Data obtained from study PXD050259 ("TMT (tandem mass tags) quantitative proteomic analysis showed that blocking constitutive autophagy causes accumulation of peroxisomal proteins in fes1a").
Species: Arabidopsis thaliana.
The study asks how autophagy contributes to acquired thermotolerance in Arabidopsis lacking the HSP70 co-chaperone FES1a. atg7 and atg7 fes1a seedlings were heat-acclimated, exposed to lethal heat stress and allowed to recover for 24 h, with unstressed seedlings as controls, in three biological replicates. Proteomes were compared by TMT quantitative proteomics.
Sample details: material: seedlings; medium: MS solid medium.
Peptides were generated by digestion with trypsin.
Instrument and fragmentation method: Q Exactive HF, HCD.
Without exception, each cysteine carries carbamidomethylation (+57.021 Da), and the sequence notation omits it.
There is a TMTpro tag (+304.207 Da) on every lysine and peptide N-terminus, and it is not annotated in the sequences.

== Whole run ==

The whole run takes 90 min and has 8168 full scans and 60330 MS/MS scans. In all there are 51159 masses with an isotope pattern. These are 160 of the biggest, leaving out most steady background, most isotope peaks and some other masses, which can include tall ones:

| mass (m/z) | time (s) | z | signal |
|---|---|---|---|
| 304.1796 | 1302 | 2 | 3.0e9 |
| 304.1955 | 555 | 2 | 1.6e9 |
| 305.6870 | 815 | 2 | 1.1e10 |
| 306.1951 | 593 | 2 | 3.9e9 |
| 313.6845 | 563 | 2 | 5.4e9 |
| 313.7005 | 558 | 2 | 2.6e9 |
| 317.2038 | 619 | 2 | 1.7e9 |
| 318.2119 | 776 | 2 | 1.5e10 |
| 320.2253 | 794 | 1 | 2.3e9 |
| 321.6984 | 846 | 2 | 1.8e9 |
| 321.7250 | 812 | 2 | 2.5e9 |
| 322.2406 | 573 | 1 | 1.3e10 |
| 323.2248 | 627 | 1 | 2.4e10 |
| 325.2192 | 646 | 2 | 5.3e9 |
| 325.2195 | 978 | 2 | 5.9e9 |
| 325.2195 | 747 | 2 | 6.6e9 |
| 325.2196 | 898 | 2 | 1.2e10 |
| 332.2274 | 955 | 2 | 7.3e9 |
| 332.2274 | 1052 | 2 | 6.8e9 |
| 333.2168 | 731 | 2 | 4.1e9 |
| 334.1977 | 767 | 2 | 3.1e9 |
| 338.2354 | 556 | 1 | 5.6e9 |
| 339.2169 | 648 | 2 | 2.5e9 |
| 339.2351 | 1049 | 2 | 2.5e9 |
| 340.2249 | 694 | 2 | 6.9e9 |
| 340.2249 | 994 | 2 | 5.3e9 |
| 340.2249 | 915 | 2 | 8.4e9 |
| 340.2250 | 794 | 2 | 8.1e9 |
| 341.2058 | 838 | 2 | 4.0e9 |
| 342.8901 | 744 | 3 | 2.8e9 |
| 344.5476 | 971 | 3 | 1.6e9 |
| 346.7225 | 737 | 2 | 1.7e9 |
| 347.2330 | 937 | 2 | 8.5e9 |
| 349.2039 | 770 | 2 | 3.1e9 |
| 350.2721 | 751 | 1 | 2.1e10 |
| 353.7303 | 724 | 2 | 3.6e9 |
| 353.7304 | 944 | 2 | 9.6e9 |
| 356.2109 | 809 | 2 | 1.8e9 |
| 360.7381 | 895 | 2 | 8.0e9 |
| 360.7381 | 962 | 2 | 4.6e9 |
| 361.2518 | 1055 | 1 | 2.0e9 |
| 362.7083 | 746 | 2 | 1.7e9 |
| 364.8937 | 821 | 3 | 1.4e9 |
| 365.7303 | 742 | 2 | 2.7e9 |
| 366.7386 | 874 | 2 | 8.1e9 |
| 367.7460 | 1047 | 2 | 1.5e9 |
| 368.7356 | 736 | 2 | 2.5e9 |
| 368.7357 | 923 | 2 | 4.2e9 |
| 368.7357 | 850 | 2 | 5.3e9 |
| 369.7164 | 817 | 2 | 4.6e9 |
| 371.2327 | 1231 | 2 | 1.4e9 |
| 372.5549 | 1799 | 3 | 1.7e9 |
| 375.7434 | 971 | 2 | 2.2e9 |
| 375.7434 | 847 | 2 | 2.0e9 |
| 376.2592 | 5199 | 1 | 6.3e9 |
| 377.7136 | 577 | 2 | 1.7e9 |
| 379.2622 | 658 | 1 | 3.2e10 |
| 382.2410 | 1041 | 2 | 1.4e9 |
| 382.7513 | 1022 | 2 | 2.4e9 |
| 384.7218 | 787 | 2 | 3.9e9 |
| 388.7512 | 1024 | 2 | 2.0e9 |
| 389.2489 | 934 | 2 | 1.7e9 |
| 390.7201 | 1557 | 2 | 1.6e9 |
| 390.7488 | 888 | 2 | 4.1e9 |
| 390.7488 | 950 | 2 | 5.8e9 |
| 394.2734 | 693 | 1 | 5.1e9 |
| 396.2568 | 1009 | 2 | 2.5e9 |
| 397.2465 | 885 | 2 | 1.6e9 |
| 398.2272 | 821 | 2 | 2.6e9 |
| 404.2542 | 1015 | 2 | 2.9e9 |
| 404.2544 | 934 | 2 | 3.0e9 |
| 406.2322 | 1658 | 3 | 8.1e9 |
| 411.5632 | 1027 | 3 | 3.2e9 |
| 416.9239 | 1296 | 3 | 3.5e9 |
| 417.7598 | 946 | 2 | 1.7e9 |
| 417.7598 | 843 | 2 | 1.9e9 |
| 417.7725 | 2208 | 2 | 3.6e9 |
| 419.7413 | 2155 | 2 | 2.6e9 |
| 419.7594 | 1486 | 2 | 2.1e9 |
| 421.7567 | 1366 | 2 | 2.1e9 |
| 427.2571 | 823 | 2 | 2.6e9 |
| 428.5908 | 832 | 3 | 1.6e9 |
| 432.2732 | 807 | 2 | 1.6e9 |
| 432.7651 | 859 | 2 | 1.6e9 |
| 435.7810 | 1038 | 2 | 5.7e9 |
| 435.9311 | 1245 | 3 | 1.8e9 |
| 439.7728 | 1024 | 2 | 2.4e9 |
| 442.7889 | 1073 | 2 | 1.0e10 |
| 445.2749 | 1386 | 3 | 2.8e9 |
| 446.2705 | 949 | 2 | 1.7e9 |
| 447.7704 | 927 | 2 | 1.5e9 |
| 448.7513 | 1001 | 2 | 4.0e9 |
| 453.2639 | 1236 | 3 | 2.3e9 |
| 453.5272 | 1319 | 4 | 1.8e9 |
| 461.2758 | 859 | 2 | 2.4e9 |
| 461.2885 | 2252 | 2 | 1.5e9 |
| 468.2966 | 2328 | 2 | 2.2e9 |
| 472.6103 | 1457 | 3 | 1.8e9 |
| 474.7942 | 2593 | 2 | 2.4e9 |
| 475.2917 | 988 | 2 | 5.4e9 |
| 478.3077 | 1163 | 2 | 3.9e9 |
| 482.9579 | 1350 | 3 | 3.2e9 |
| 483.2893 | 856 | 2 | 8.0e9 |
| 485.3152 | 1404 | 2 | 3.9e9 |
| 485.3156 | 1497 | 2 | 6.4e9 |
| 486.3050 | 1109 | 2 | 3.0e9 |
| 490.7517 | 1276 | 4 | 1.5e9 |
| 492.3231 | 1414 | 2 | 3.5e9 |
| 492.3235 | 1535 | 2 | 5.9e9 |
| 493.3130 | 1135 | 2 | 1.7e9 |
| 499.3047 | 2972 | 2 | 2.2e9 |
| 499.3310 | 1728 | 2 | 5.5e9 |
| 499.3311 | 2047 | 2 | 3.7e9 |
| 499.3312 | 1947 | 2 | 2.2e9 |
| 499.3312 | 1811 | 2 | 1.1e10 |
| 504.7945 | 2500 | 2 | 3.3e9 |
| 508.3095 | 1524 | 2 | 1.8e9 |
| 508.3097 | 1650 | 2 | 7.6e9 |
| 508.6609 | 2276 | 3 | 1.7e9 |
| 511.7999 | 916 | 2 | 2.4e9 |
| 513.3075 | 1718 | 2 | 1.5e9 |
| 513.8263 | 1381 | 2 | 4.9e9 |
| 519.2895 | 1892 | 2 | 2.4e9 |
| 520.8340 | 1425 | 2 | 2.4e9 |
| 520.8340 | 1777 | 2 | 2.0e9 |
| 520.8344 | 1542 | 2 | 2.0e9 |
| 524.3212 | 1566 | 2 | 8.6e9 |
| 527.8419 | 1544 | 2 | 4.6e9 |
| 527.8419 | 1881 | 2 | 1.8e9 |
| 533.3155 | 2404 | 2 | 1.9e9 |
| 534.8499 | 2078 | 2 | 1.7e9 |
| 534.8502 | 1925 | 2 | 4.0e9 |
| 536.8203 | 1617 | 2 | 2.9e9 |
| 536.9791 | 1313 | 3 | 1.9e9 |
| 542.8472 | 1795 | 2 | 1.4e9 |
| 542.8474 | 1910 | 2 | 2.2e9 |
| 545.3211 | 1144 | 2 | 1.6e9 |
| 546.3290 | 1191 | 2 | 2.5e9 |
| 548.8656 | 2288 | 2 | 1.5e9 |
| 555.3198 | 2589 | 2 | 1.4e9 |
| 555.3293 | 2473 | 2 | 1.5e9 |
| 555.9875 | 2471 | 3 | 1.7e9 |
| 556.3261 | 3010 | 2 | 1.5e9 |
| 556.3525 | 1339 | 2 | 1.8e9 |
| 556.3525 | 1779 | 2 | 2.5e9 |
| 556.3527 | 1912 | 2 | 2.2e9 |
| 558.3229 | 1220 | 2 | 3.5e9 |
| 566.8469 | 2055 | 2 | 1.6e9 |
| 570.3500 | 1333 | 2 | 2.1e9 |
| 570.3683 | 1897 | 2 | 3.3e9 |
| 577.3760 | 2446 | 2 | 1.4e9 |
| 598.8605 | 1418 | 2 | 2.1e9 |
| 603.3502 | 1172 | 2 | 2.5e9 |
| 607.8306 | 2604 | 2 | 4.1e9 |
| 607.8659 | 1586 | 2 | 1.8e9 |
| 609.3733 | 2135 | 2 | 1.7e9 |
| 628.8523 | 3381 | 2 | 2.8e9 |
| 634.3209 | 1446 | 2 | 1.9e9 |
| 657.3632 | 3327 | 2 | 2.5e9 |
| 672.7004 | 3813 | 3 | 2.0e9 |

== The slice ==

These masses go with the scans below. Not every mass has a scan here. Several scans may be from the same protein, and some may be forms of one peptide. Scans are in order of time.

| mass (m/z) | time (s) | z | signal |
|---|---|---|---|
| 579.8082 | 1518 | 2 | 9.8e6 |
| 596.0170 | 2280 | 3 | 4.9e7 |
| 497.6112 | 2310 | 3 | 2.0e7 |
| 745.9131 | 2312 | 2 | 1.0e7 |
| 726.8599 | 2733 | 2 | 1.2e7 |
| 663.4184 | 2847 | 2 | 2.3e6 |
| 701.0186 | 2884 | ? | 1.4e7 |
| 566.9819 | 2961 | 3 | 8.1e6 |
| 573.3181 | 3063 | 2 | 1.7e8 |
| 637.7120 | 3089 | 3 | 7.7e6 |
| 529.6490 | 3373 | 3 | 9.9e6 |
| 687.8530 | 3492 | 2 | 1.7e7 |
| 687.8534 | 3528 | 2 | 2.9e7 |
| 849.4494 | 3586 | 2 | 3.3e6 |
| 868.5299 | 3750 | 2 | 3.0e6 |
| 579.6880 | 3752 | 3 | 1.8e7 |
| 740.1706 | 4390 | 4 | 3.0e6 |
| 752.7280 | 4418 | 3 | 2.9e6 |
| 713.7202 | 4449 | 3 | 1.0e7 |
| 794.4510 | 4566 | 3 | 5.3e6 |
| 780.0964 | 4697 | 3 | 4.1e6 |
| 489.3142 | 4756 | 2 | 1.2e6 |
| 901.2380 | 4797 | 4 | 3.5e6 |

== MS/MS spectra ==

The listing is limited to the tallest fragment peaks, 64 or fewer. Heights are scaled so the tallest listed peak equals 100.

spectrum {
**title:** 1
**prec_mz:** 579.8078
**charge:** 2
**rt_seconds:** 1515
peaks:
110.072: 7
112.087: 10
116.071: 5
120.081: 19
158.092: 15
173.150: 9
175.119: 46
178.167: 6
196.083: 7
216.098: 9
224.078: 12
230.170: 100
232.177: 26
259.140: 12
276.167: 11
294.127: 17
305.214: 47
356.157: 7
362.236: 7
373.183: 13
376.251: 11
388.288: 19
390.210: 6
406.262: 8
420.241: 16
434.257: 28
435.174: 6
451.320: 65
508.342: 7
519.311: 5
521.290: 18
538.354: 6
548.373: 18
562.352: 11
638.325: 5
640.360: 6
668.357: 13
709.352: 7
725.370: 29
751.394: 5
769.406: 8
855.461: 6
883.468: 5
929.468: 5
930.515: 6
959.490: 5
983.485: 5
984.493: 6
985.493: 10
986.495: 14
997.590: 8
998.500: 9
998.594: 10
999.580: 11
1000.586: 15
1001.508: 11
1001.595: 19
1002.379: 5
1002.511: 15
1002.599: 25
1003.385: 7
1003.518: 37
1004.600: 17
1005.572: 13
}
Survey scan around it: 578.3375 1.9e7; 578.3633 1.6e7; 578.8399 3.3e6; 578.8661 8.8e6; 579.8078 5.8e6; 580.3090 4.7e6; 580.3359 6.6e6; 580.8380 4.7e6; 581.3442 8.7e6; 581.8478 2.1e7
Matched peaks: 175.119 = y1, 276.167 = y2, 390.210 = y3, 638.325 = y5, 434.257 = b1, 521.290 = b2, 668.357 = b3, 769.406 = b4, 984.493 = b6, 158.092 = y1-NH3, 259.140 = y2-NH3, 373.183 = y3-NH3, 751.394 = b4-H2O, 406.262 = a1, 640.360 = a3, 112.087 = immonium R-NH3, 120.081 = immonium F, 305.214 = cleaved tag
Interpretation: ESFTNTR, 99%
From: Valyl-tRNA synthetase (AT9943_LOCUS19329, A0A7G2F850)

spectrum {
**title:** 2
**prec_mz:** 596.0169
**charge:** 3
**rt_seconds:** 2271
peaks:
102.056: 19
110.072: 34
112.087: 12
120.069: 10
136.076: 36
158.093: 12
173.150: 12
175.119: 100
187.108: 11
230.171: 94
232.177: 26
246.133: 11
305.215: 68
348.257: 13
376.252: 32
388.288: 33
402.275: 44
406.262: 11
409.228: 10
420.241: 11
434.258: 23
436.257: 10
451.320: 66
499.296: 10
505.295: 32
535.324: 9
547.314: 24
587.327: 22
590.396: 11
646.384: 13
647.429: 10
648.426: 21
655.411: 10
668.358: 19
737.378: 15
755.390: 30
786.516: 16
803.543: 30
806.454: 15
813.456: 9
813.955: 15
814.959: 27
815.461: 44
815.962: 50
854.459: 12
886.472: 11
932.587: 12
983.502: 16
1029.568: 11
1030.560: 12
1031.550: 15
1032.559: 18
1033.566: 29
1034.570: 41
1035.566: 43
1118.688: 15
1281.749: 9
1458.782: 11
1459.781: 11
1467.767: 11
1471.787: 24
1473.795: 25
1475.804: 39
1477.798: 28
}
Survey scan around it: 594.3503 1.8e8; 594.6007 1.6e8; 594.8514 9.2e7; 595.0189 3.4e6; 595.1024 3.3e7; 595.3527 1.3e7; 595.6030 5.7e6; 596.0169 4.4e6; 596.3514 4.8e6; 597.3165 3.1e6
Matched peaks: 175.119 = y1, 803.543 = y4, 402.275 = y4++, 932.587 = y5, 1118.688 = y7, 1281.749 = y8, 376.252 = b1, 505.295 = b2, 668.358 = b3, 755.390 = b4, 854.459 = b5, 983.502 = b6, 158.093 = y1-NH3, 590.396 = y2-NH3, 786.516 = y4-NH3, 737.378 = b4-H2O, 348.257 = a1, 102.056 = immonium E, 112.087 = immonium R-NH3, 136.076 = immonium Y, 305.215 = cleaved tag
Interpretation: AEYSVEPVKR, 99%
From: Valyl-tRNA synthetase (AT9943_LOCUS19329, A0A7G2F850)

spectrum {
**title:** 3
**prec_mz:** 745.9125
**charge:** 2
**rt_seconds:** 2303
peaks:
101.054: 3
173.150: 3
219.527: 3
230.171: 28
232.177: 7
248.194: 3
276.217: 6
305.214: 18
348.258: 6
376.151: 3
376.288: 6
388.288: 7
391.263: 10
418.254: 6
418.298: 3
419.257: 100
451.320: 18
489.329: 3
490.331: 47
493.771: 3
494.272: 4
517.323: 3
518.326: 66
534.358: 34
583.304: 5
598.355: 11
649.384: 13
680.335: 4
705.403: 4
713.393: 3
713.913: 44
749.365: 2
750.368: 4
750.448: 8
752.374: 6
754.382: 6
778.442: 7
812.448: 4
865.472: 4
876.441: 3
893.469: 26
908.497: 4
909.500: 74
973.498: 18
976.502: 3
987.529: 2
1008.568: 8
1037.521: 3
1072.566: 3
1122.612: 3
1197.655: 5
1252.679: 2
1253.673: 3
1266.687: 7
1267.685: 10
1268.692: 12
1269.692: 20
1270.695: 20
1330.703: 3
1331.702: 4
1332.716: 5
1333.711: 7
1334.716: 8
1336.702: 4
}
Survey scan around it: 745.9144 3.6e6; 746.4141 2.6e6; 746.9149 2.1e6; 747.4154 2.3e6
Matched peaks: 451.320 = y1, 598.355 = y2, 876.441 = y4, 973.498 = y5, 1072.566 = y6, 419.257 = b1, 518.326 = b2, 778.442 = b4, 893.469 = b5, 534.358 = y2-CH4SO, 649.384 = y3-CH4SO, 812.448 = y4-CH4SO, 909.500 = y5-CH4SO, 1008.568 = y6-CH4SO, 976.502 = b6-CH4SO, 391.263 = a1, 490.331 = a2, 750.448 = a4, 865.472 = a5, 713.913 = p-CH4SO++, 376.151 = internal PYD, 305.214 = cleaved tag
Interpretation: NVPYDM(ox)K, 99%
From: Valyl-tRNA synthetase (AT9943_LOCUS19329, A0A7G2F850)

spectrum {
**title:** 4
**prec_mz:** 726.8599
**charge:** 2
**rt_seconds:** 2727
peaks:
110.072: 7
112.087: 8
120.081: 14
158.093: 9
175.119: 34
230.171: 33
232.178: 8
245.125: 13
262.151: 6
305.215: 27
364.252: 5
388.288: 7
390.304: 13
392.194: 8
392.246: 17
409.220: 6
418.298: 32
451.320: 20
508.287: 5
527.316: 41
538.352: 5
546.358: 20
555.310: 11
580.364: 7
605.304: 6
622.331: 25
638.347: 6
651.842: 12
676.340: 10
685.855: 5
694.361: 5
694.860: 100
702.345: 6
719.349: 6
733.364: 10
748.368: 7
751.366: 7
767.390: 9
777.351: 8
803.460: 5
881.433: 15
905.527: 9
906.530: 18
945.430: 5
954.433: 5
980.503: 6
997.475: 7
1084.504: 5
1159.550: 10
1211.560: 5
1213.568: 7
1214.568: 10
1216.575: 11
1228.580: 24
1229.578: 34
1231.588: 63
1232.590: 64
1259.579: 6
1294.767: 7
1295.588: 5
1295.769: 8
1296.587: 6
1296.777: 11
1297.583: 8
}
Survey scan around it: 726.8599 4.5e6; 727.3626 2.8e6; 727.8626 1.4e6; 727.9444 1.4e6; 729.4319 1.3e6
Matched peaks: 175.119 = y1, 262.151 = y2, 409.220 = y3, 508.287 = y4, 622.331 = y5, 751.366 = y6, 392.246 = b1, 555.310 = b2, 702.345 = b3, 945.430 = b5, 158.093 = y1-NH3, 245.125 = y2-NH3, 392.194 = y3-NH3, 605.304 = y5-NH3, 733.364 = y6-H2O, 997.475 = y8-CH4SO, 638.347 = b3-CH4SO, 767.390 = b4-CH4SO, 881.433 = b5-CH4SO, 980.503 = b6-CH4SO, 364.252 = a1, 527.316 = a2, 694.860 = p-CH4SO++, 112.087 = immonium R-NH3, 120.081 = immonium F, 305.215 = cleaved tag
Interpretation: SYM(ox)ENVFSR, 99%
From: Valyl-tRNA synthetase (AT9943_LOCUS19329, A0A7G2F850)

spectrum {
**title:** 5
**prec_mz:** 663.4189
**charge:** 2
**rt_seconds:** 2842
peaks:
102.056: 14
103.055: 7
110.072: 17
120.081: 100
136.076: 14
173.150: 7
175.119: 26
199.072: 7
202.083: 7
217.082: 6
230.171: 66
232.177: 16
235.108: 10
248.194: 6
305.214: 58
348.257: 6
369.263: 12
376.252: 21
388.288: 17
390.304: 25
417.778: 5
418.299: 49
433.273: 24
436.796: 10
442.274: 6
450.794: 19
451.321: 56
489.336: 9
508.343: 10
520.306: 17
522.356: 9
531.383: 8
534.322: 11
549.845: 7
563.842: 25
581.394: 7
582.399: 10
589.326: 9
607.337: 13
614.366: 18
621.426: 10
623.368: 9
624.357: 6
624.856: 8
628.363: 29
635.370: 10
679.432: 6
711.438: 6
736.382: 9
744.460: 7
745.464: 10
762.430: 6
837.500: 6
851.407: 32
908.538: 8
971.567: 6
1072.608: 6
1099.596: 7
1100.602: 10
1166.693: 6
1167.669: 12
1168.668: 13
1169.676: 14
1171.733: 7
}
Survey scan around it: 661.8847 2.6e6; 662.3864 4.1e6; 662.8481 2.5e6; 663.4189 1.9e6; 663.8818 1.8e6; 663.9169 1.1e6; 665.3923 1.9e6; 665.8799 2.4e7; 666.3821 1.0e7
Matched peaks: 451.321 = y1, 621.426 = y3, 837.500 = y5, 908.538 = y6, 418.299 = b1, 489.336 = b2, 762.430 = b5, 390.304 = a1, 102.056 = immonium E, 305.214 = cleaved tag
Interpretation: LASEGIK, 60%; else IASEGLK, 35%
From: Valyl-tRNA synthetase (AT9943_LOCUS19329, A0A7G2F850) (or a close relative)
Probable co-eluting peptide: AGSSEDFTNSVSNPDNIKR, charge 4, m/z 662.35; its peaks: 175.119 = y1, 433.273 = b2, 520.306 = b3, 607.337 = b4, 736.382 = b5, 851.407 = b6

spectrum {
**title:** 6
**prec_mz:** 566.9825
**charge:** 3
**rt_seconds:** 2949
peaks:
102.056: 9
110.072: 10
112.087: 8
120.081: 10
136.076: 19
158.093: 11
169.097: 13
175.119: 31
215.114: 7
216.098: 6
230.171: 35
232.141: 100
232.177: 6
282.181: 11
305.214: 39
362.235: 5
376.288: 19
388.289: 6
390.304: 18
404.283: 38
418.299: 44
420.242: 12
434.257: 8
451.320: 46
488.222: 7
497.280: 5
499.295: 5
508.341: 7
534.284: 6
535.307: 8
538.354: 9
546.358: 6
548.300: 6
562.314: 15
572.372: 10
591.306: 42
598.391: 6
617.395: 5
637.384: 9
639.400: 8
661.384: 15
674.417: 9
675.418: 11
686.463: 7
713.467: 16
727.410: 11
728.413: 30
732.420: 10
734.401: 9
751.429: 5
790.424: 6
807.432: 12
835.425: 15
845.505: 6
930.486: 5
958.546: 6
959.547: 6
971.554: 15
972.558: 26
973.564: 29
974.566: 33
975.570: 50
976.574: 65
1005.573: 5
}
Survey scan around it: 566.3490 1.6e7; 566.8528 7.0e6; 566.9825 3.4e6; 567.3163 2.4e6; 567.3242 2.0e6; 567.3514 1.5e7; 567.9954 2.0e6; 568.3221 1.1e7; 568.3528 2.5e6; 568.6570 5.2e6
Matched peaks: 451.320 = y1, 637.384 = y3, 751.429 = y4, 420.242 = b1, 534.284 = b2, 591.306 = b3, 835.425 = b5, 734.401 = y4-NH3, 807.432 = a5, 102.056 = immonium E, 120.081 = immonium F, 305.214 = cleaved tag
Interpretation: DNGPFINGEK, 99%
From: Valyl-tRNA synthetase (AT9943_LOCUS19329, A0A7G2F850)

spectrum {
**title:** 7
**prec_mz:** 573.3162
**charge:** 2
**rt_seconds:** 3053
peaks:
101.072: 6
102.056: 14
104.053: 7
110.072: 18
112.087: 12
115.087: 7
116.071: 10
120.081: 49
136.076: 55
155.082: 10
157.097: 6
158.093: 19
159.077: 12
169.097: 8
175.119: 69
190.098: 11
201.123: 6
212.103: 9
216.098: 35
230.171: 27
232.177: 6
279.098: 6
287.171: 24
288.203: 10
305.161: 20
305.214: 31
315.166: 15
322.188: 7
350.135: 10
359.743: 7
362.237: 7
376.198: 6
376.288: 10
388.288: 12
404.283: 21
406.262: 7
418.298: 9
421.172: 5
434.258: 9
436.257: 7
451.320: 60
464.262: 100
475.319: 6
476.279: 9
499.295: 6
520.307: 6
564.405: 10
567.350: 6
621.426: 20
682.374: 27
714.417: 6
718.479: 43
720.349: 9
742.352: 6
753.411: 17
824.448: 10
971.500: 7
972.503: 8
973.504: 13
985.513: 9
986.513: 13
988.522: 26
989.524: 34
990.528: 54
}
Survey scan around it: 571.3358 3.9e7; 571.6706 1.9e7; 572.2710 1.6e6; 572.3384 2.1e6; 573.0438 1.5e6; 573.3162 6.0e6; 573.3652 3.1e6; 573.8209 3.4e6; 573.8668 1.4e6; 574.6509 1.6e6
Matched peaks: 175.119 = y1, 322.188 = y2, 464.262 = y4, 742.352 = y6, 404.283 = b1, 567.350 = b2, 682.374 = b3, 753.411 = b4, 824.448 = b5, 158.093 = y1-NH3, 305.161 = y2-NH3, 376.198 = y3-NH3, 376.288 = a1, 350.135 = internal YDA, 421.172 = internal YDAA, 112.087 = immonium R-NH3, 120.081 = immonium F, 136.076 = immonium Y, 305.214 = cleaved tag
Interpretation: VYDAAFR, 99%
From: RNA-binding protein CP31B, chloroplastic (CP31B, Q9FGS0)

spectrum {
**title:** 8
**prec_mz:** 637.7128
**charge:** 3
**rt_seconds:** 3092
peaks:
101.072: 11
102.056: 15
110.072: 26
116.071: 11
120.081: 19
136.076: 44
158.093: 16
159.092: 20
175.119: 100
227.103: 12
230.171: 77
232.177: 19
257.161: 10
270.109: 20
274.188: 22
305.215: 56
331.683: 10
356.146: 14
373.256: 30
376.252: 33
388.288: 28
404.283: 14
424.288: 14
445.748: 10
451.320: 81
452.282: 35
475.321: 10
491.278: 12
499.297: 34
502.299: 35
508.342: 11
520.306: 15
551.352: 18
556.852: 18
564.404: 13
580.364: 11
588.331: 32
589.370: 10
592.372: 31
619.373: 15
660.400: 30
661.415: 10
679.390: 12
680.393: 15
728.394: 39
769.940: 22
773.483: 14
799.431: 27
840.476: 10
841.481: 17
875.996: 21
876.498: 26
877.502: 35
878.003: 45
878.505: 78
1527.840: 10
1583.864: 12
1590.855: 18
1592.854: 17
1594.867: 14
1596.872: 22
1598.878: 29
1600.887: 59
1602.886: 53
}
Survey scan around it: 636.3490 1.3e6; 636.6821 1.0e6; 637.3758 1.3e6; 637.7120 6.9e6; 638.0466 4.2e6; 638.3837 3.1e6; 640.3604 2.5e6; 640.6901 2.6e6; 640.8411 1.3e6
Matched peaks: 175.119 = y1, 274.188 = y2, 373.256 = y3, 502.299 = y4, 728.394 = y6, 799.431 = y7, 452.282 = b1, 551.352 = b2, 680.393 = b3, 556.852 = b4++, 592.372 = b5++, 769.940 = b8++, 158.093 = y1-NH3, 257.161 = y2-NH3, 424.288 = a1, 356.146 = internal PEE, 102.056 = immonium E, 120.081 = immonium F, 305.215 = cleaved tag
Interpretation: FVEKAPEEVVR, 99%
From: Valyl-tRNA synthetase (AT9943_LOCUS19329, A0A7G2F850)

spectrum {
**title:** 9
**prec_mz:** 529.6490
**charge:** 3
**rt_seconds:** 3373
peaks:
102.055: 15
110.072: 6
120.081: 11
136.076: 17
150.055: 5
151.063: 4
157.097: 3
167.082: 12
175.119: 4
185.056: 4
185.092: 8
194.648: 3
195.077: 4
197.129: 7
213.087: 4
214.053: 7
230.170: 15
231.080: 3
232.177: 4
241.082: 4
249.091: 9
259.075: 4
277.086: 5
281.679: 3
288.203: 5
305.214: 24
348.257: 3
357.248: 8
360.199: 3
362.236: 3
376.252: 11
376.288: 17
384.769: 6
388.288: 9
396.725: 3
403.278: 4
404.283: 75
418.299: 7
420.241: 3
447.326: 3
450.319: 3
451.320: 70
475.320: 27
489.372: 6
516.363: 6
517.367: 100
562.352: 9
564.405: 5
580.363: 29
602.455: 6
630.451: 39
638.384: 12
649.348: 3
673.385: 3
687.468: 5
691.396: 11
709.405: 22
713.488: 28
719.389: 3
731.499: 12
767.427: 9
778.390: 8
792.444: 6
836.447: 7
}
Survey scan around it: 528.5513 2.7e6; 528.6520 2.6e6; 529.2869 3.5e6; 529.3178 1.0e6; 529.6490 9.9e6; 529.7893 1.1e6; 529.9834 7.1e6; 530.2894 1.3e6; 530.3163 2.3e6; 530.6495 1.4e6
Matched peaks: 451.320 = y1, 580.363 = y2, 709.405 = y3, 404.283 = b1, 517.367 = b2, 630.451 = b3, 731.499 = b4, 562.352 = y2-H2O, 281.679 = y2-H2O++, 691.396 = y3-H2O, 792.444 = y4-CH4SO, 713.488 = b4-H2O, 376.288 = a1, 489.372 = a2, 602.455 = a3, 231.080 = internal TM(ox)-H2O, 249.091 = internal TM(ox), 259.075 = internal M(ox)E-H2O, 277.086 = internal M(ox)E, 102.055 = immonium E, 305.214 = cleaved tag
Interpretation: VLLTM(ox)EEK, 99%
From: Valyl-tRNA synthetase (AT9943_LOCUS19329, A0A7G2F850)

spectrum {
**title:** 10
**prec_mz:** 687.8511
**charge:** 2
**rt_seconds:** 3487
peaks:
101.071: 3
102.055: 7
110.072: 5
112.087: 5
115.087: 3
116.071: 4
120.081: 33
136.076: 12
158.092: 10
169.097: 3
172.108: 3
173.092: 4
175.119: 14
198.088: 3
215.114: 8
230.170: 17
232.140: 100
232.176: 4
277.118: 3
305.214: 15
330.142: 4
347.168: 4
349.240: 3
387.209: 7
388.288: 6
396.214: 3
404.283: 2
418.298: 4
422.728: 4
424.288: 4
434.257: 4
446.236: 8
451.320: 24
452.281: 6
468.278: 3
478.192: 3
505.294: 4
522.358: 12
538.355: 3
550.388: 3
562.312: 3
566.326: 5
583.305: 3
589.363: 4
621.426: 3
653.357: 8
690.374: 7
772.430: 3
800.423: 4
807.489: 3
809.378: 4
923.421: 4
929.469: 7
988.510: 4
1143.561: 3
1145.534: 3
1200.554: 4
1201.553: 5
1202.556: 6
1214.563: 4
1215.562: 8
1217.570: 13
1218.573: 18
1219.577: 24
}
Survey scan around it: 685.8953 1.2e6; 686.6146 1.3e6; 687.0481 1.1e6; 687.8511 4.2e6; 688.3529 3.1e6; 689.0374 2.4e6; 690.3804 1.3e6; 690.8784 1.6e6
Matched peaks: 175.119 = y1, 232.140 = y2, 347.168 = y3, 446.236 = y4, 809.378 = y7, 923.421 = y8, 452.281 = b1, 566.326 = b2, 653.357 = b3, 800.423 = b4, 929.469 = b5, 1143.561 = b7, 158.092 = y1-NH3, 215.114 = y2-NH3, 330.142 = y3-NH3, 424.288 = a1, 772.430 = a4, 277.118 = internal FE, 478.192 = internal NSFE, 102.055 = immonium E, 112.087 = immonium R-NH3, 120.081 = immonium F, 305.214 = cleaved tag
Interpretation: FNSFEVN(deam)GR, 99%
From: RNA-binding protein CP31B, chloroplastic (CP31B, Q9FGS0)

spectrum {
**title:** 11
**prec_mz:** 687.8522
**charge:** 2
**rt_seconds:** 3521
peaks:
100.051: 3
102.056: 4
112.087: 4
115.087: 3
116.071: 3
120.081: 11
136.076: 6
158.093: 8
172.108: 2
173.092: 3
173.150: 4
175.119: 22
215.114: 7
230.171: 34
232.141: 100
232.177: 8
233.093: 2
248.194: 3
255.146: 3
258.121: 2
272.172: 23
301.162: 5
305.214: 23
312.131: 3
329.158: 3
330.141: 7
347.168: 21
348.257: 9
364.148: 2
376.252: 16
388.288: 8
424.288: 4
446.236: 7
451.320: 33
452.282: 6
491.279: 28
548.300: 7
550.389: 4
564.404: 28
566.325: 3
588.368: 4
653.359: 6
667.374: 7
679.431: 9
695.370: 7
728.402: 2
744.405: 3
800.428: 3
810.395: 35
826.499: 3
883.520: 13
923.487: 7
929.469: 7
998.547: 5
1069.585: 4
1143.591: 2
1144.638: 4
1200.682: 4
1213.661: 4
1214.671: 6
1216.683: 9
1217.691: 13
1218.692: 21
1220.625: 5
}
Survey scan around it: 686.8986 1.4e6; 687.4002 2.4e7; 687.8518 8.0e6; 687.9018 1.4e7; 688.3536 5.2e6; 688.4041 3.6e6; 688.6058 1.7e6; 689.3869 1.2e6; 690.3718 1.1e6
The same precursor as scan 10. The peaks in common include that scan's b2, b3, b4, b5, y1, y2, y3 and y4.
Matched peaks: 175.119 = y1, 232.141 = y2, 347.168 = y3, 446.236 = y4, 452.282 = b1, 566.325 = b2, 653.359 = b3, 800.428 = b4, 929.469 = b5, 158.093 = y1-NH3, 215.114 = y2-NH3, 329.158 = y3-H2O, 330.141 = y3-NH3, 424.288 = a1, 364.148 = internal SFE, 102.056 = immonium E, 112.087 = immonium R-NH3, 120.081 = immonium F, 305.214 = cleaved tag
Interpretation: FNSFEVN(deam)GR, 99%
From: RNA-binding protein CP31B, chloroplastic (CP31B, Q9FGS0)

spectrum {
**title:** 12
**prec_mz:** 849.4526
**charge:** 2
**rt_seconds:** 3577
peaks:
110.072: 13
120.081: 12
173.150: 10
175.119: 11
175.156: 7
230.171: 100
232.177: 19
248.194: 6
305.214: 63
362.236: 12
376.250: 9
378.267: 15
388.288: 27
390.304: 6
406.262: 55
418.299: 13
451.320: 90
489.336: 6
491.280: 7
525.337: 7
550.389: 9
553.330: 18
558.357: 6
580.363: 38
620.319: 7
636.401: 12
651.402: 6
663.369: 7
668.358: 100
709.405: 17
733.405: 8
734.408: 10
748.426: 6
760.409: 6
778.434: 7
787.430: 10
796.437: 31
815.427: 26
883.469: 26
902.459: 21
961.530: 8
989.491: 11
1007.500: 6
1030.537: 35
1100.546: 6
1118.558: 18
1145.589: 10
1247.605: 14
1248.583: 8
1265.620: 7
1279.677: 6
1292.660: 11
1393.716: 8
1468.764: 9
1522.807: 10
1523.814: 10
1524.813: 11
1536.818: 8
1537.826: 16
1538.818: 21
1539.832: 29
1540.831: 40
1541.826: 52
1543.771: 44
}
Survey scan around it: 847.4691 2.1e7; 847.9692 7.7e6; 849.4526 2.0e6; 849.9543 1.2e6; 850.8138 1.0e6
Matched peaks: 451.320 = y1, 580.363 = y2, 709.405 = y3, 796.437 = y4, 883.469 = y5, 1030.537 = y6, 406.262 = b1, 553.330 = b2, 668.358 = b3, 815.427 = b4, 902.459 = b5, 989.491 = b6, 778.434 = y4-H2O, 378.267 = a1, 525.337 = a2, 787.430 = a4, 120.081 = immonium F, 305.214 = cleaved tag
Interpretation: TFDFSSEEK, 99%
From: Valyl-tRNA synthetase (AT9943_LOCUS19329, A0A7G2F850)

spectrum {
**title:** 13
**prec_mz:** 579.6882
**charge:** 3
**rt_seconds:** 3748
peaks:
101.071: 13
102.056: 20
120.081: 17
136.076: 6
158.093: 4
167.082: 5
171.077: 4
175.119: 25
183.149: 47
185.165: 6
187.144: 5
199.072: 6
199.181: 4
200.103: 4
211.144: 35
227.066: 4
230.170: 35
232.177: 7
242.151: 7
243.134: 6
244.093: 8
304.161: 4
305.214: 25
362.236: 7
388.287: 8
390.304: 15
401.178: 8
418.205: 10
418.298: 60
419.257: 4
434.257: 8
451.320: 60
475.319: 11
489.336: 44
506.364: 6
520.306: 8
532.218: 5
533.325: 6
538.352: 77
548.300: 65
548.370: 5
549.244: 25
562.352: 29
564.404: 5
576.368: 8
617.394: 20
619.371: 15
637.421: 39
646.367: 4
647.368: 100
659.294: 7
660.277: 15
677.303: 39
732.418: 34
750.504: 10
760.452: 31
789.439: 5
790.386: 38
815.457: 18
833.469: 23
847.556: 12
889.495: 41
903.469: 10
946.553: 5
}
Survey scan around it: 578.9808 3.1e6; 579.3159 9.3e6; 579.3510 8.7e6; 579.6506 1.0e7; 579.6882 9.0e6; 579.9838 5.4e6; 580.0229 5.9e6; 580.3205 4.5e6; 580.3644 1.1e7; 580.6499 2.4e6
Matched peaks: 451.320 = y1, 538.352 = y2, 637.421 = y3, 750.504 = y4, 847.556 = y5, 362.236 = b1, 419.257 = b2, 548.300 = b3, 647.368 = b4, 760.452 = b5, 889.495 = b6, 520.306 = a3, 619.371 = a4, 102.056 = immonium E, 305.214 = cleaved tag
Interpretation: GGEVIEPLVSK picked at isotope +1, 99%
From: Valyl-tRNA synthetase (AT9943_LOCUS19329, A0A7G2F850)

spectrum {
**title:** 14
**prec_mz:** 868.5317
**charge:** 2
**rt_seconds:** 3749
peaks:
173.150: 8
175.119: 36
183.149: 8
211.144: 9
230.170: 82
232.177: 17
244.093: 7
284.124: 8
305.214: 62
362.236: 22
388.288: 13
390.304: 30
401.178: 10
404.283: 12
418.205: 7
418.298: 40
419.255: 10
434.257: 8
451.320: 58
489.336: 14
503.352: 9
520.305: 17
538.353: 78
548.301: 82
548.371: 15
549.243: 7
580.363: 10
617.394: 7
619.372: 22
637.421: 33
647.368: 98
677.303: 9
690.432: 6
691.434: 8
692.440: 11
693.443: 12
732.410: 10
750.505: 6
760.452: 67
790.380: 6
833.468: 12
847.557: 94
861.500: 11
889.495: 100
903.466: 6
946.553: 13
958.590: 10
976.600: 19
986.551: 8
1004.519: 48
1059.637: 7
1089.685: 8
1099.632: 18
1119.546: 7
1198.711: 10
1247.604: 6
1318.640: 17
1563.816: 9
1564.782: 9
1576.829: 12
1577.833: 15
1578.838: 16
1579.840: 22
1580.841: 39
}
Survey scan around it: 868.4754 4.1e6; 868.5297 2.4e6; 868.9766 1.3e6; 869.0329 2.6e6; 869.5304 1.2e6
Matched peaks: 451.320 = y1, 538.353 = y2, 637.421 = y3, 750.505 = y4, 847.557 = y5, 976.600 = y6, 1089.685 = y7, 362.236 = b1, 419.255 = b2, 548.301 = b3, 647.368 = b4, 760.452 = b5, 889.495 = b6, 986.551 = b7, 1099.632 = b8, 1198.711 = b9, 958.590 = y6-H2O, 520.305 = a3, 619.372 = a4, 861.500 = a6, 183.149 = internal PL-CO, 211.144 = internal PL, 305.214 = cleaved tag
Interpretation: GGEVIEPLVSK, 90%
From: Valyl-tRNA synthetase (AT9943_LOCUS19329, A0A7G2F850)
Probable co-eluting peptide: IAQDTLIQMNER, charge 2, m/z 868.47; its peaks: 175.119 = y1, 418.205 = y3, 489.336 = b2, 549.243 = y4, 617.394 = b3, 677.303 = y5, 833.468 = b5, 903.466 = y7, 946.553 = b6, 1004.519 = y8, 1059.637 = b7, 1119.546 = y9, 1247.604 = y10, 1318.640 = y11

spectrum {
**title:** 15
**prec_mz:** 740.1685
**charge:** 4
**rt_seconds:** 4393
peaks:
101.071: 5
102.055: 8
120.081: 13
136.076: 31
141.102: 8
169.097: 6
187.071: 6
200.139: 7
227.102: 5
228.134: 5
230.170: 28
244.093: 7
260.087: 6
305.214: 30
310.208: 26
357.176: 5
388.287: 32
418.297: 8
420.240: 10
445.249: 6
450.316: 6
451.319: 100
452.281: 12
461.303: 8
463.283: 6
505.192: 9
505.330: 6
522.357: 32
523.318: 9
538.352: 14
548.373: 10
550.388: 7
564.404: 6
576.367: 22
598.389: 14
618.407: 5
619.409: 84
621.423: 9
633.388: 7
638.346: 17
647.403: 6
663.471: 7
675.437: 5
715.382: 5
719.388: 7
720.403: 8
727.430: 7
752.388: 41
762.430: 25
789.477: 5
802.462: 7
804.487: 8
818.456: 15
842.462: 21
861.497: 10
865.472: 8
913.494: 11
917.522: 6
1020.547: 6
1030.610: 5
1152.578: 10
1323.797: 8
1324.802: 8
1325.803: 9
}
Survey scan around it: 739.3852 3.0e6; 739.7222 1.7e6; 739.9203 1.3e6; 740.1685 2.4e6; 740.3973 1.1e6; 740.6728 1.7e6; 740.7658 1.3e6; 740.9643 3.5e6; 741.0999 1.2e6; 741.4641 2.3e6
Matched peaks: 451.319 = y1, 522.357 = y2, 619.409 = y3, 310.208 = y3++, 804.487 = y5, 452.281 = b1, 523.318 = b2, 638.346 = b3, 752.388 = b4, 865.472 = b5, 842.462 = b10++, 1020.547 = b13++, 505.330 = y2-NH3, 141.102 = internal PA-CO, 169.097 = internal PA, 187.071 = internal AD, 200.139 = internal NL-CO, 228.134 = internal NL, 244.093 = internal EN, 357.176 = internal IEN, 647.403 = internal DVK, 675.437 = internal KIE, 762.430 = internal DDVK, 789.477 = internal KIEN, 101.071 = immonium Q, 102.055 = immonium E, 120.081 = immonium F, 305.214 = cleaved tag
Interpretation: FADNLGDDVKIENIGQPAK picked at isotope +1, 90%; else FADNLGDDVKIEN(deam)IGQPAK, 5%
From: PsbP domain-containing protein 4, chloroplastic (PPD4, O49292)

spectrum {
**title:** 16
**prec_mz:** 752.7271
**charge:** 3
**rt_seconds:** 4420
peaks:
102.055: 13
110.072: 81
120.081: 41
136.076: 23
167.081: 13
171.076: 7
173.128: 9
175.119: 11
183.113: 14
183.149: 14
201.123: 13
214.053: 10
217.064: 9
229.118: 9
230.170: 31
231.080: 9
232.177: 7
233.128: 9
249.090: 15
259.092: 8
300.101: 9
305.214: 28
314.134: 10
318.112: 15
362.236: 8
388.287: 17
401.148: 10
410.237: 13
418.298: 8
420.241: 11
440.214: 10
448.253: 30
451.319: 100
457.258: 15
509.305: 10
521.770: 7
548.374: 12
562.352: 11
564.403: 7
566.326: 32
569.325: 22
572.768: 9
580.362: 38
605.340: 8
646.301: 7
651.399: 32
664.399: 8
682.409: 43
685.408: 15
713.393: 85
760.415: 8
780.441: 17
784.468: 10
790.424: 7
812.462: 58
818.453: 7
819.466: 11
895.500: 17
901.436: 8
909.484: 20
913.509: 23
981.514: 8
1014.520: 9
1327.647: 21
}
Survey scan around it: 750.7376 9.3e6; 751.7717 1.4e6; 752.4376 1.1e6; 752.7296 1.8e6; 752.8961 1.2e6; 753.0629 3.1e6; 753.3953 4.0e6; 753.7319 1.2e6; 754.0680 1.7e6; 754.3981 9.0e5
Matched peaks: 451.319 = y1, 580.362 = y2, 651.399 = y3, 780.441 = y4, 909.484 = y5, 362.236 = b1, 509.305 = b2, 566.326 = b3, 713.393 = b4, 812.462 = b5, 913.509 = b6, 562.352 = y2-H2O, 895.500 = b6-H2O, 784.468 = a5, 173.128 = internal VT-CO, 183.113 = internal VT-H2O, 201.123 = internal VT, 229.118 = internal VE, 231.080 = internal TM(ox)-H2O, 249.090 = internal TM(ox), 259.092 = internal EE, 102.055 = immonium E, 120.081 = immonium F, 305.214 = cleaved tag
Interpretation: GFGFVTM(ox)STVEEAEK, 99%
From: RNA-binding protein CP31B, chloroplastic (CP31B, Q9FGS0)

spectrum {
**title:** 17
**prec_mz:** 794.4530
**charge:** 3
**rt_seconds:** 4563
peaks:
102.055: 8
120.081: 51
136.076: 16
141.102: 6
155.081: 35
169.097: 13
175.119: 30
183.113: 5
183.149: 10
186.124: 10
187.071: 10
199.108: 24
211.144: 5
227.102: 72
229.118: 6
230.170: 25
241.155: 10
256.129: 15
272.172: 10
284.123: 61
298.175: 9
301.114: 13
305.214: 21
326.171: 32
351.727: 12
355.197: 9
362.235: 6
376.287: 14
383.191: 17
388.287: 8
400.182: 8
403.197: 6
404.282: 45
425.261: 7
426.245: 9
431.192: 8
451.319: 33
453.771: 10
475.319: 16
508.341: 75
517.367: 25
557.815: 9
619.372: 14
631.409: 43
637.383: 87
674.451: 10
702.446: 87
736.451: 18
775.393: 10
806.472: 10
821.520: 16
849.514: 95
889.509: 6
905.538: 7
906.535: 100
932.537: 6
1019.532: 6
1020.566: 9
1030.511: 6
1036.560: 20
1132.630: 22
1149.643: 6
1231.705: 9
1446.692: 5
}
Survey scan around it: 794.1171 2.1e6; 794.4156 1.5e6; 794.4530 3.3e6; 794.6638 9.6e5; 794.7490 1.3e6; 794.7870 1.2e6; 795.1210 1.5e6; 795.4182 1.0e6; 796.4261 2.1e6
Matched peaks: 451.319 = y1, 508.341 = y2, 637.383 = y3, 736.451 = y4, 1036.560 = y7, 1149.643 = y8, 404.282 = b1, 517.367 = b2, 631.409 = b3, 702.446 = b4, 849.514 = b5, 906.535 = b6, 1132.630 = b8, 1231.705 = b9, 619.372 = y3-H2O, 1019.532 = y7-NH3, 889.509 = b6-NH3, 376.287 = a1, 674.451 = a4, 821.520 = a5, 155.081 = internal GP, 187.071 = internal GE, 199.108 = internal PE-CO, 227.102 = internal PE, 229.118 = internal EV, 284.123 = internal GPE, 301.114 = internal GEN, 326.171 = internal PEV, 383.191 = internal GPEV, 400.182 = internal GENV, 431.192 = internal FGPE, 102.055 = immonium E, 120.081 = immonium F, 305.214 = cleaved tag
Interpretation: VINAFGPEVIGENVEGK picked at isotope +1, 99%
From: PsbP domain-containing protein 4, chloroplastic (PPD4, O49292)

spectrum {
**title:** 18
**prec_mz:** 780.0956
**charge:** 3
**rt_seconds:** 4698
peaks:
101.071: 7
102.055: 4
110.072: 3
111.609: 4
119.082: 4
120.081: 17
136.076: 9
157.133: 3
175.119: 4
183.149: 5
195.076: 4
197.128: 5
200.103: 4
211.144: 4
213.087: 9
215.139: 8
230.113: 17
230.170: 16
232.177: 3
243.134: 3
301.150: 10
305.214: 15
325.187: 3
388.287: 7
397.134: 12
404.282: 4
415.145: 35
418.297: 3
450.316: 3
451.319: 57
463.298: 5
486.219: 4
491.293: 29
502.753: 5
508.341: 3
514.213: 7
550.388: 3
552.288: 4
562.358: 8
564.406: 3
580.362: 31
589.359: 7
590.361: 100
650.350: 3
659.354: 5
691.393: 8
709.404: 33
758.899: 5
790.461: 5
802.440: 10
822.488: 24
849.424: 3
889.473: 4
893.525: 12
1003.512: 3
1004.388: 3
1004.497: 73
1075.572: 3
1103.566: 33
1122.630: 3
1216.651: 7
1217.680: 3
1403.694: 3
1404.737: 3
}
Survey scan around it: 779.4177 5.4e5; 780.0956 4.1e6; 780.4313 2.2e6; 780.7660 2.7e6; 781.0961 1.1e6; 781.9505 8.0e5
Matched peaks: 451.319 = y1, 580.362 = y2, 709.404 = y3, 822.488 = y4, 893.525 = y5, 1122.630 = y7, 491.293 = b1, 590.361 = b2, 802.440 = b4, 889.473 = b5, 1004.497 = b6, 1103.566 = b7, 1216.651 = b8, 691.393 = y3-H2O, 463.298 = a1, 1075.572 = a7, 197.128 = internal VP, 200.103 = internal QA, 213.087 = internal PD, 215.139 = internal IT, 230.113 = internal TQ, 243.134 = internal LE, 301.150 = internal TQA, 415.145 = internal PDSD, 514.213 = internal PDSDV, 101.071 = immonium Q, 102.055 = immonium E, 305.214 = cleaved tag
Interpretation: WVPDSDVITQALEEK, 99%
From: Valyl-tRNA synthetase (AT9943_LOCUS19329, A0A7G2F850)

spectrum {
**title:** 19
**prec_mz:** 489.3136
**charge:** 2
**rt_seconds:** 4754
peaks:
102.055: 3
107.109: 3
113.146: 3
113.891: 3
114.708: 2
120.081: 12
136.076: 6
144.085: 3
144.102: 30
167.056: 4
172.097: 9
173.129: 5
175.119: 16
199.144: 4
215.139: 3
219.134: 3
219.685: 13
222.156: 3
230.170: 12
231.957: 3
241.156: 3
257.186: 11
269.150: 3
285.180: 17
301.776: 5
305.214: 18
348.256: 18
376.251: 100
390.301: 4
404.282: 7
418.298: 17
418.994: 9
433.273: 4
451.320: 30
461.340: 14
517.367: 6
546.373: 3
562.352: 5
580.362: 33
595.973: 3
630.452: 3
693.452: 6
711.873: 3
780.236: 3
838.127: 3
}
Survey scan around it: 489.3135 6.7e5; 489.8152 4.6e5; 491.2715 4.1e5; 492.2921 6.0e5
Matched peaks: none
Interpretation: no confident match

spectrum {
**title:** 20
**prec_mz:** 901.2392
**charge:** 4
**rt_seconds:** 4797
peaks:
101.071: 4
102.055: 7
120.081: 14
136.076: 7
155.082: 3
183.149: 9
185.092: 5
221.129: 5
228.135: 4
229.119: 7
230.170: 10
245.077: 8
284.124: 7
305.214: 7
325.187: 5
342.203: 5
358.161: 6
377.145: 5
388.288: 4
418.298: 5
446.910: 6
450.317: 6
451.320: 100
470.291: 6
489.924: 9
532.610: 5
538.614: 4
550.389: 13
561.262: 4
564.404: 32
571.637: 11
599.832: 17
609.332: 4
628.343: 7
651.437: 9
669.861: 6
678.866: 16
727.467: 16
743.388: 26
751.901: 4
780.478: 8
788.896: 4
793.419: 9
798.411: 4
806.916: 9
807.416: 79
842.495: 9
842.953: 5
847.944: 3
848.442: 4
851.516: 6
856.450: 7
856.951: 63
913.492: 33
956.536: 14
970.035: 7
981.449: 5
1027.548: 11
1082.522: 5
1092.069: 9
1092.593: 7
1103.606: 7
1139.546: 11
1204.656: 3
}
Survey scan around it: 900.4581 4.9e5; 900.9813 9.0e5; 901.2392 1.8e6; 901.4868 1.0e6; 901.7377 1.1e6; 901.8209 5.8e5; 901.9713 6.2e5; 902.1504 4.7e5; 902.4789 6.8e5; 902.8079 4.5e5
Matched peaks: 451.320 = y1, 564.404 = y2, 727.467 = y3, 842.495 = y4, 956.536 = y5, 1103.606 = y6, 1204.656 = y7, 470.291 = b3++, 599.832 = b6++, 628.343 = b7++, 678.866 = b8++, 743.388 = b9++, 807.416 = b10++, 856.951 = b11++, 913.492 = b12++, 970.035 = b13++, 1027.548 = b14++, 1092.069 = b15++, 669.861 = b8-H2O++, 798.411 = b10-H2O++, 847.944 = b11-H2O++, 848.442 = b11-NH3++, 228.135 = internal QV, 229.119 = internal LD, 245.077 = internal DE, 342.203 = internal LLD, 358.161 = internal LDE, 377.145 = internal FND, 101.071 = immonium Q, 102.055 = immonium E, 120.081 = immonium F, 136.076 = immonium Y, 305.214 = cleaved tag
Interpretation: SKDSGDGTEQVLLDELTTFNDYIK picked at isotope +1, 99%
From: Valyl-tRNA synthetase (AT9943_LOCUS19329, A0A7G2F850)

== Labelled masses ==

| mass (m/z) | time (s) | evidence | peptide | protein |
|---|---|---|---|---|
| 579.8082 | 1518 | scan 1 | ESFTNTR | Valyl-tRNA synthetase (A0A7G2F850) |
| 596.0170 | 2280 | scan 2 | AEYSVEPVKR | Valyl-tRNA synthetase (A0A7G2F850) |
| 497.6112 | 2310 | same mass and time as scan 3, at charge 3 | NVPYDM(ox)K | Valyl-tRNA synthetase (A0A7G2F850) |
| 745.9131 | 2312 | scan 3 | NVPYDM(ox)K | Valyl-tRNA synthetase (A0A7G2F850) |
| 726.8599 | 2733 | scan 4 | SYM(ox)ENVFSR | Valyl-tRNA synthetase (A0A7G2F850) |
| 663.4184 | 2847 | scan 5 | LASEGIK (I or L uncertain) | Valyl-tRNA synthetase (A0A7G2F850) (or a close relative) |
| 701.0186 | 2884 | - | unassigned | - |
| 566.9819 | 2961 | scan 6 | DNGPFINGEK | Valyl-tRNA synthetase (A0A7G2F850) |
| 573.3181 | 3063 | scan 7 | VYDAAFR | CP31B |
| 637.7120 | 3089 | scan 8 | FVEKAPEEVVR | Valyl-tRNA synthetase (A0A7G2F850) |
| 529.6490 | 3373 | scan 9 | VLLTM(ox)EEK | Valyl-tRNA synthetase (A0A7G2F850) |
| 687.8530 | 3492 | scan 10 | FNSFEVN(deam)GR | CP31B |
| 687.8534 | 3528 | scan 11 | FNSFEVN(deam)GR | CP31B |
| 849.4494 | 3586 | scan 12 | TFDFSSEEK | Valyl-tRNA synthetase (A0A7G2F850) |
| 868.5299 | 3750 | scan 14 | GGEVIEPLVSK | Valyl-tRNA synthetase (A0A7G2F850) |
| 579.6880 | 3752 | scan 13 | GGEVIEPLVSK picked at isotope +1 | Valyl-tRNA synthetase (A0A7G2F850) |
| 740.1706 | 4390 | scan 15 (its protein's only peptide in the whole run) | FADNLGDDVKIENIGQPAK picked at isotope +1 | PPD4 (rests on one peptide) |
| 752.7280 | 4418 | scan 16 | GFGFVTM(ox)STVEEAEK | CP31B |
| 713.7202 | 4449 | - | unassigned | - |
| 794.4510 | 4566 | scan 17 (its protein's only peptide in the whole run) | VINAFGPEVIGENVEGK picked at isotope +1 | PPD4 (rests on one peptide) |
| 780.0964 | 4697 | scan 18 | WVPDSDVITQALEEK | Valyl-tRNA synthetase (A0A7G2F850) |
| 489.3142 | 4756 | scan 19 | unassigned | - |
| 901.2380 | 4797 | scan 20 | SKDSGDGTEQVLLDELTTFNDYIK picked at isotope +1 | Valyl-tRNA synthetase (A0A7G2F850) |

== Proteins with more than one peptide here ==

- Scans 1, 2, 3, 4, 5, 6, 8, 9, 12, 13, 14, 18 and 20: 12 peptides of Valyl-tRNA synthetase (AT9943_LOCUS19329, A0A7G2F850). These scans cover residues 587-601, 630-644, 673-706, 742-757, 859-867, 948-954, 1200-1210, 1613-1622 and 1719-1729 of its 2462 residues. 1 of the peptides could also come from a close relative.
- Scans 7, 10, 11 and 16: 3 peptides of RNA-binding protein CP31B, chloroplastic (CP31B, Q9FGS0). These scans cover residues 155-169, 174-182 and 202-208 of its 289 residues.
- Scans 15 and 17: 2 peptides of PsbP domain-containing protein 4, chloroplastic (PPD4, O49292). These scans cover residues 161-196 of its 260 residues.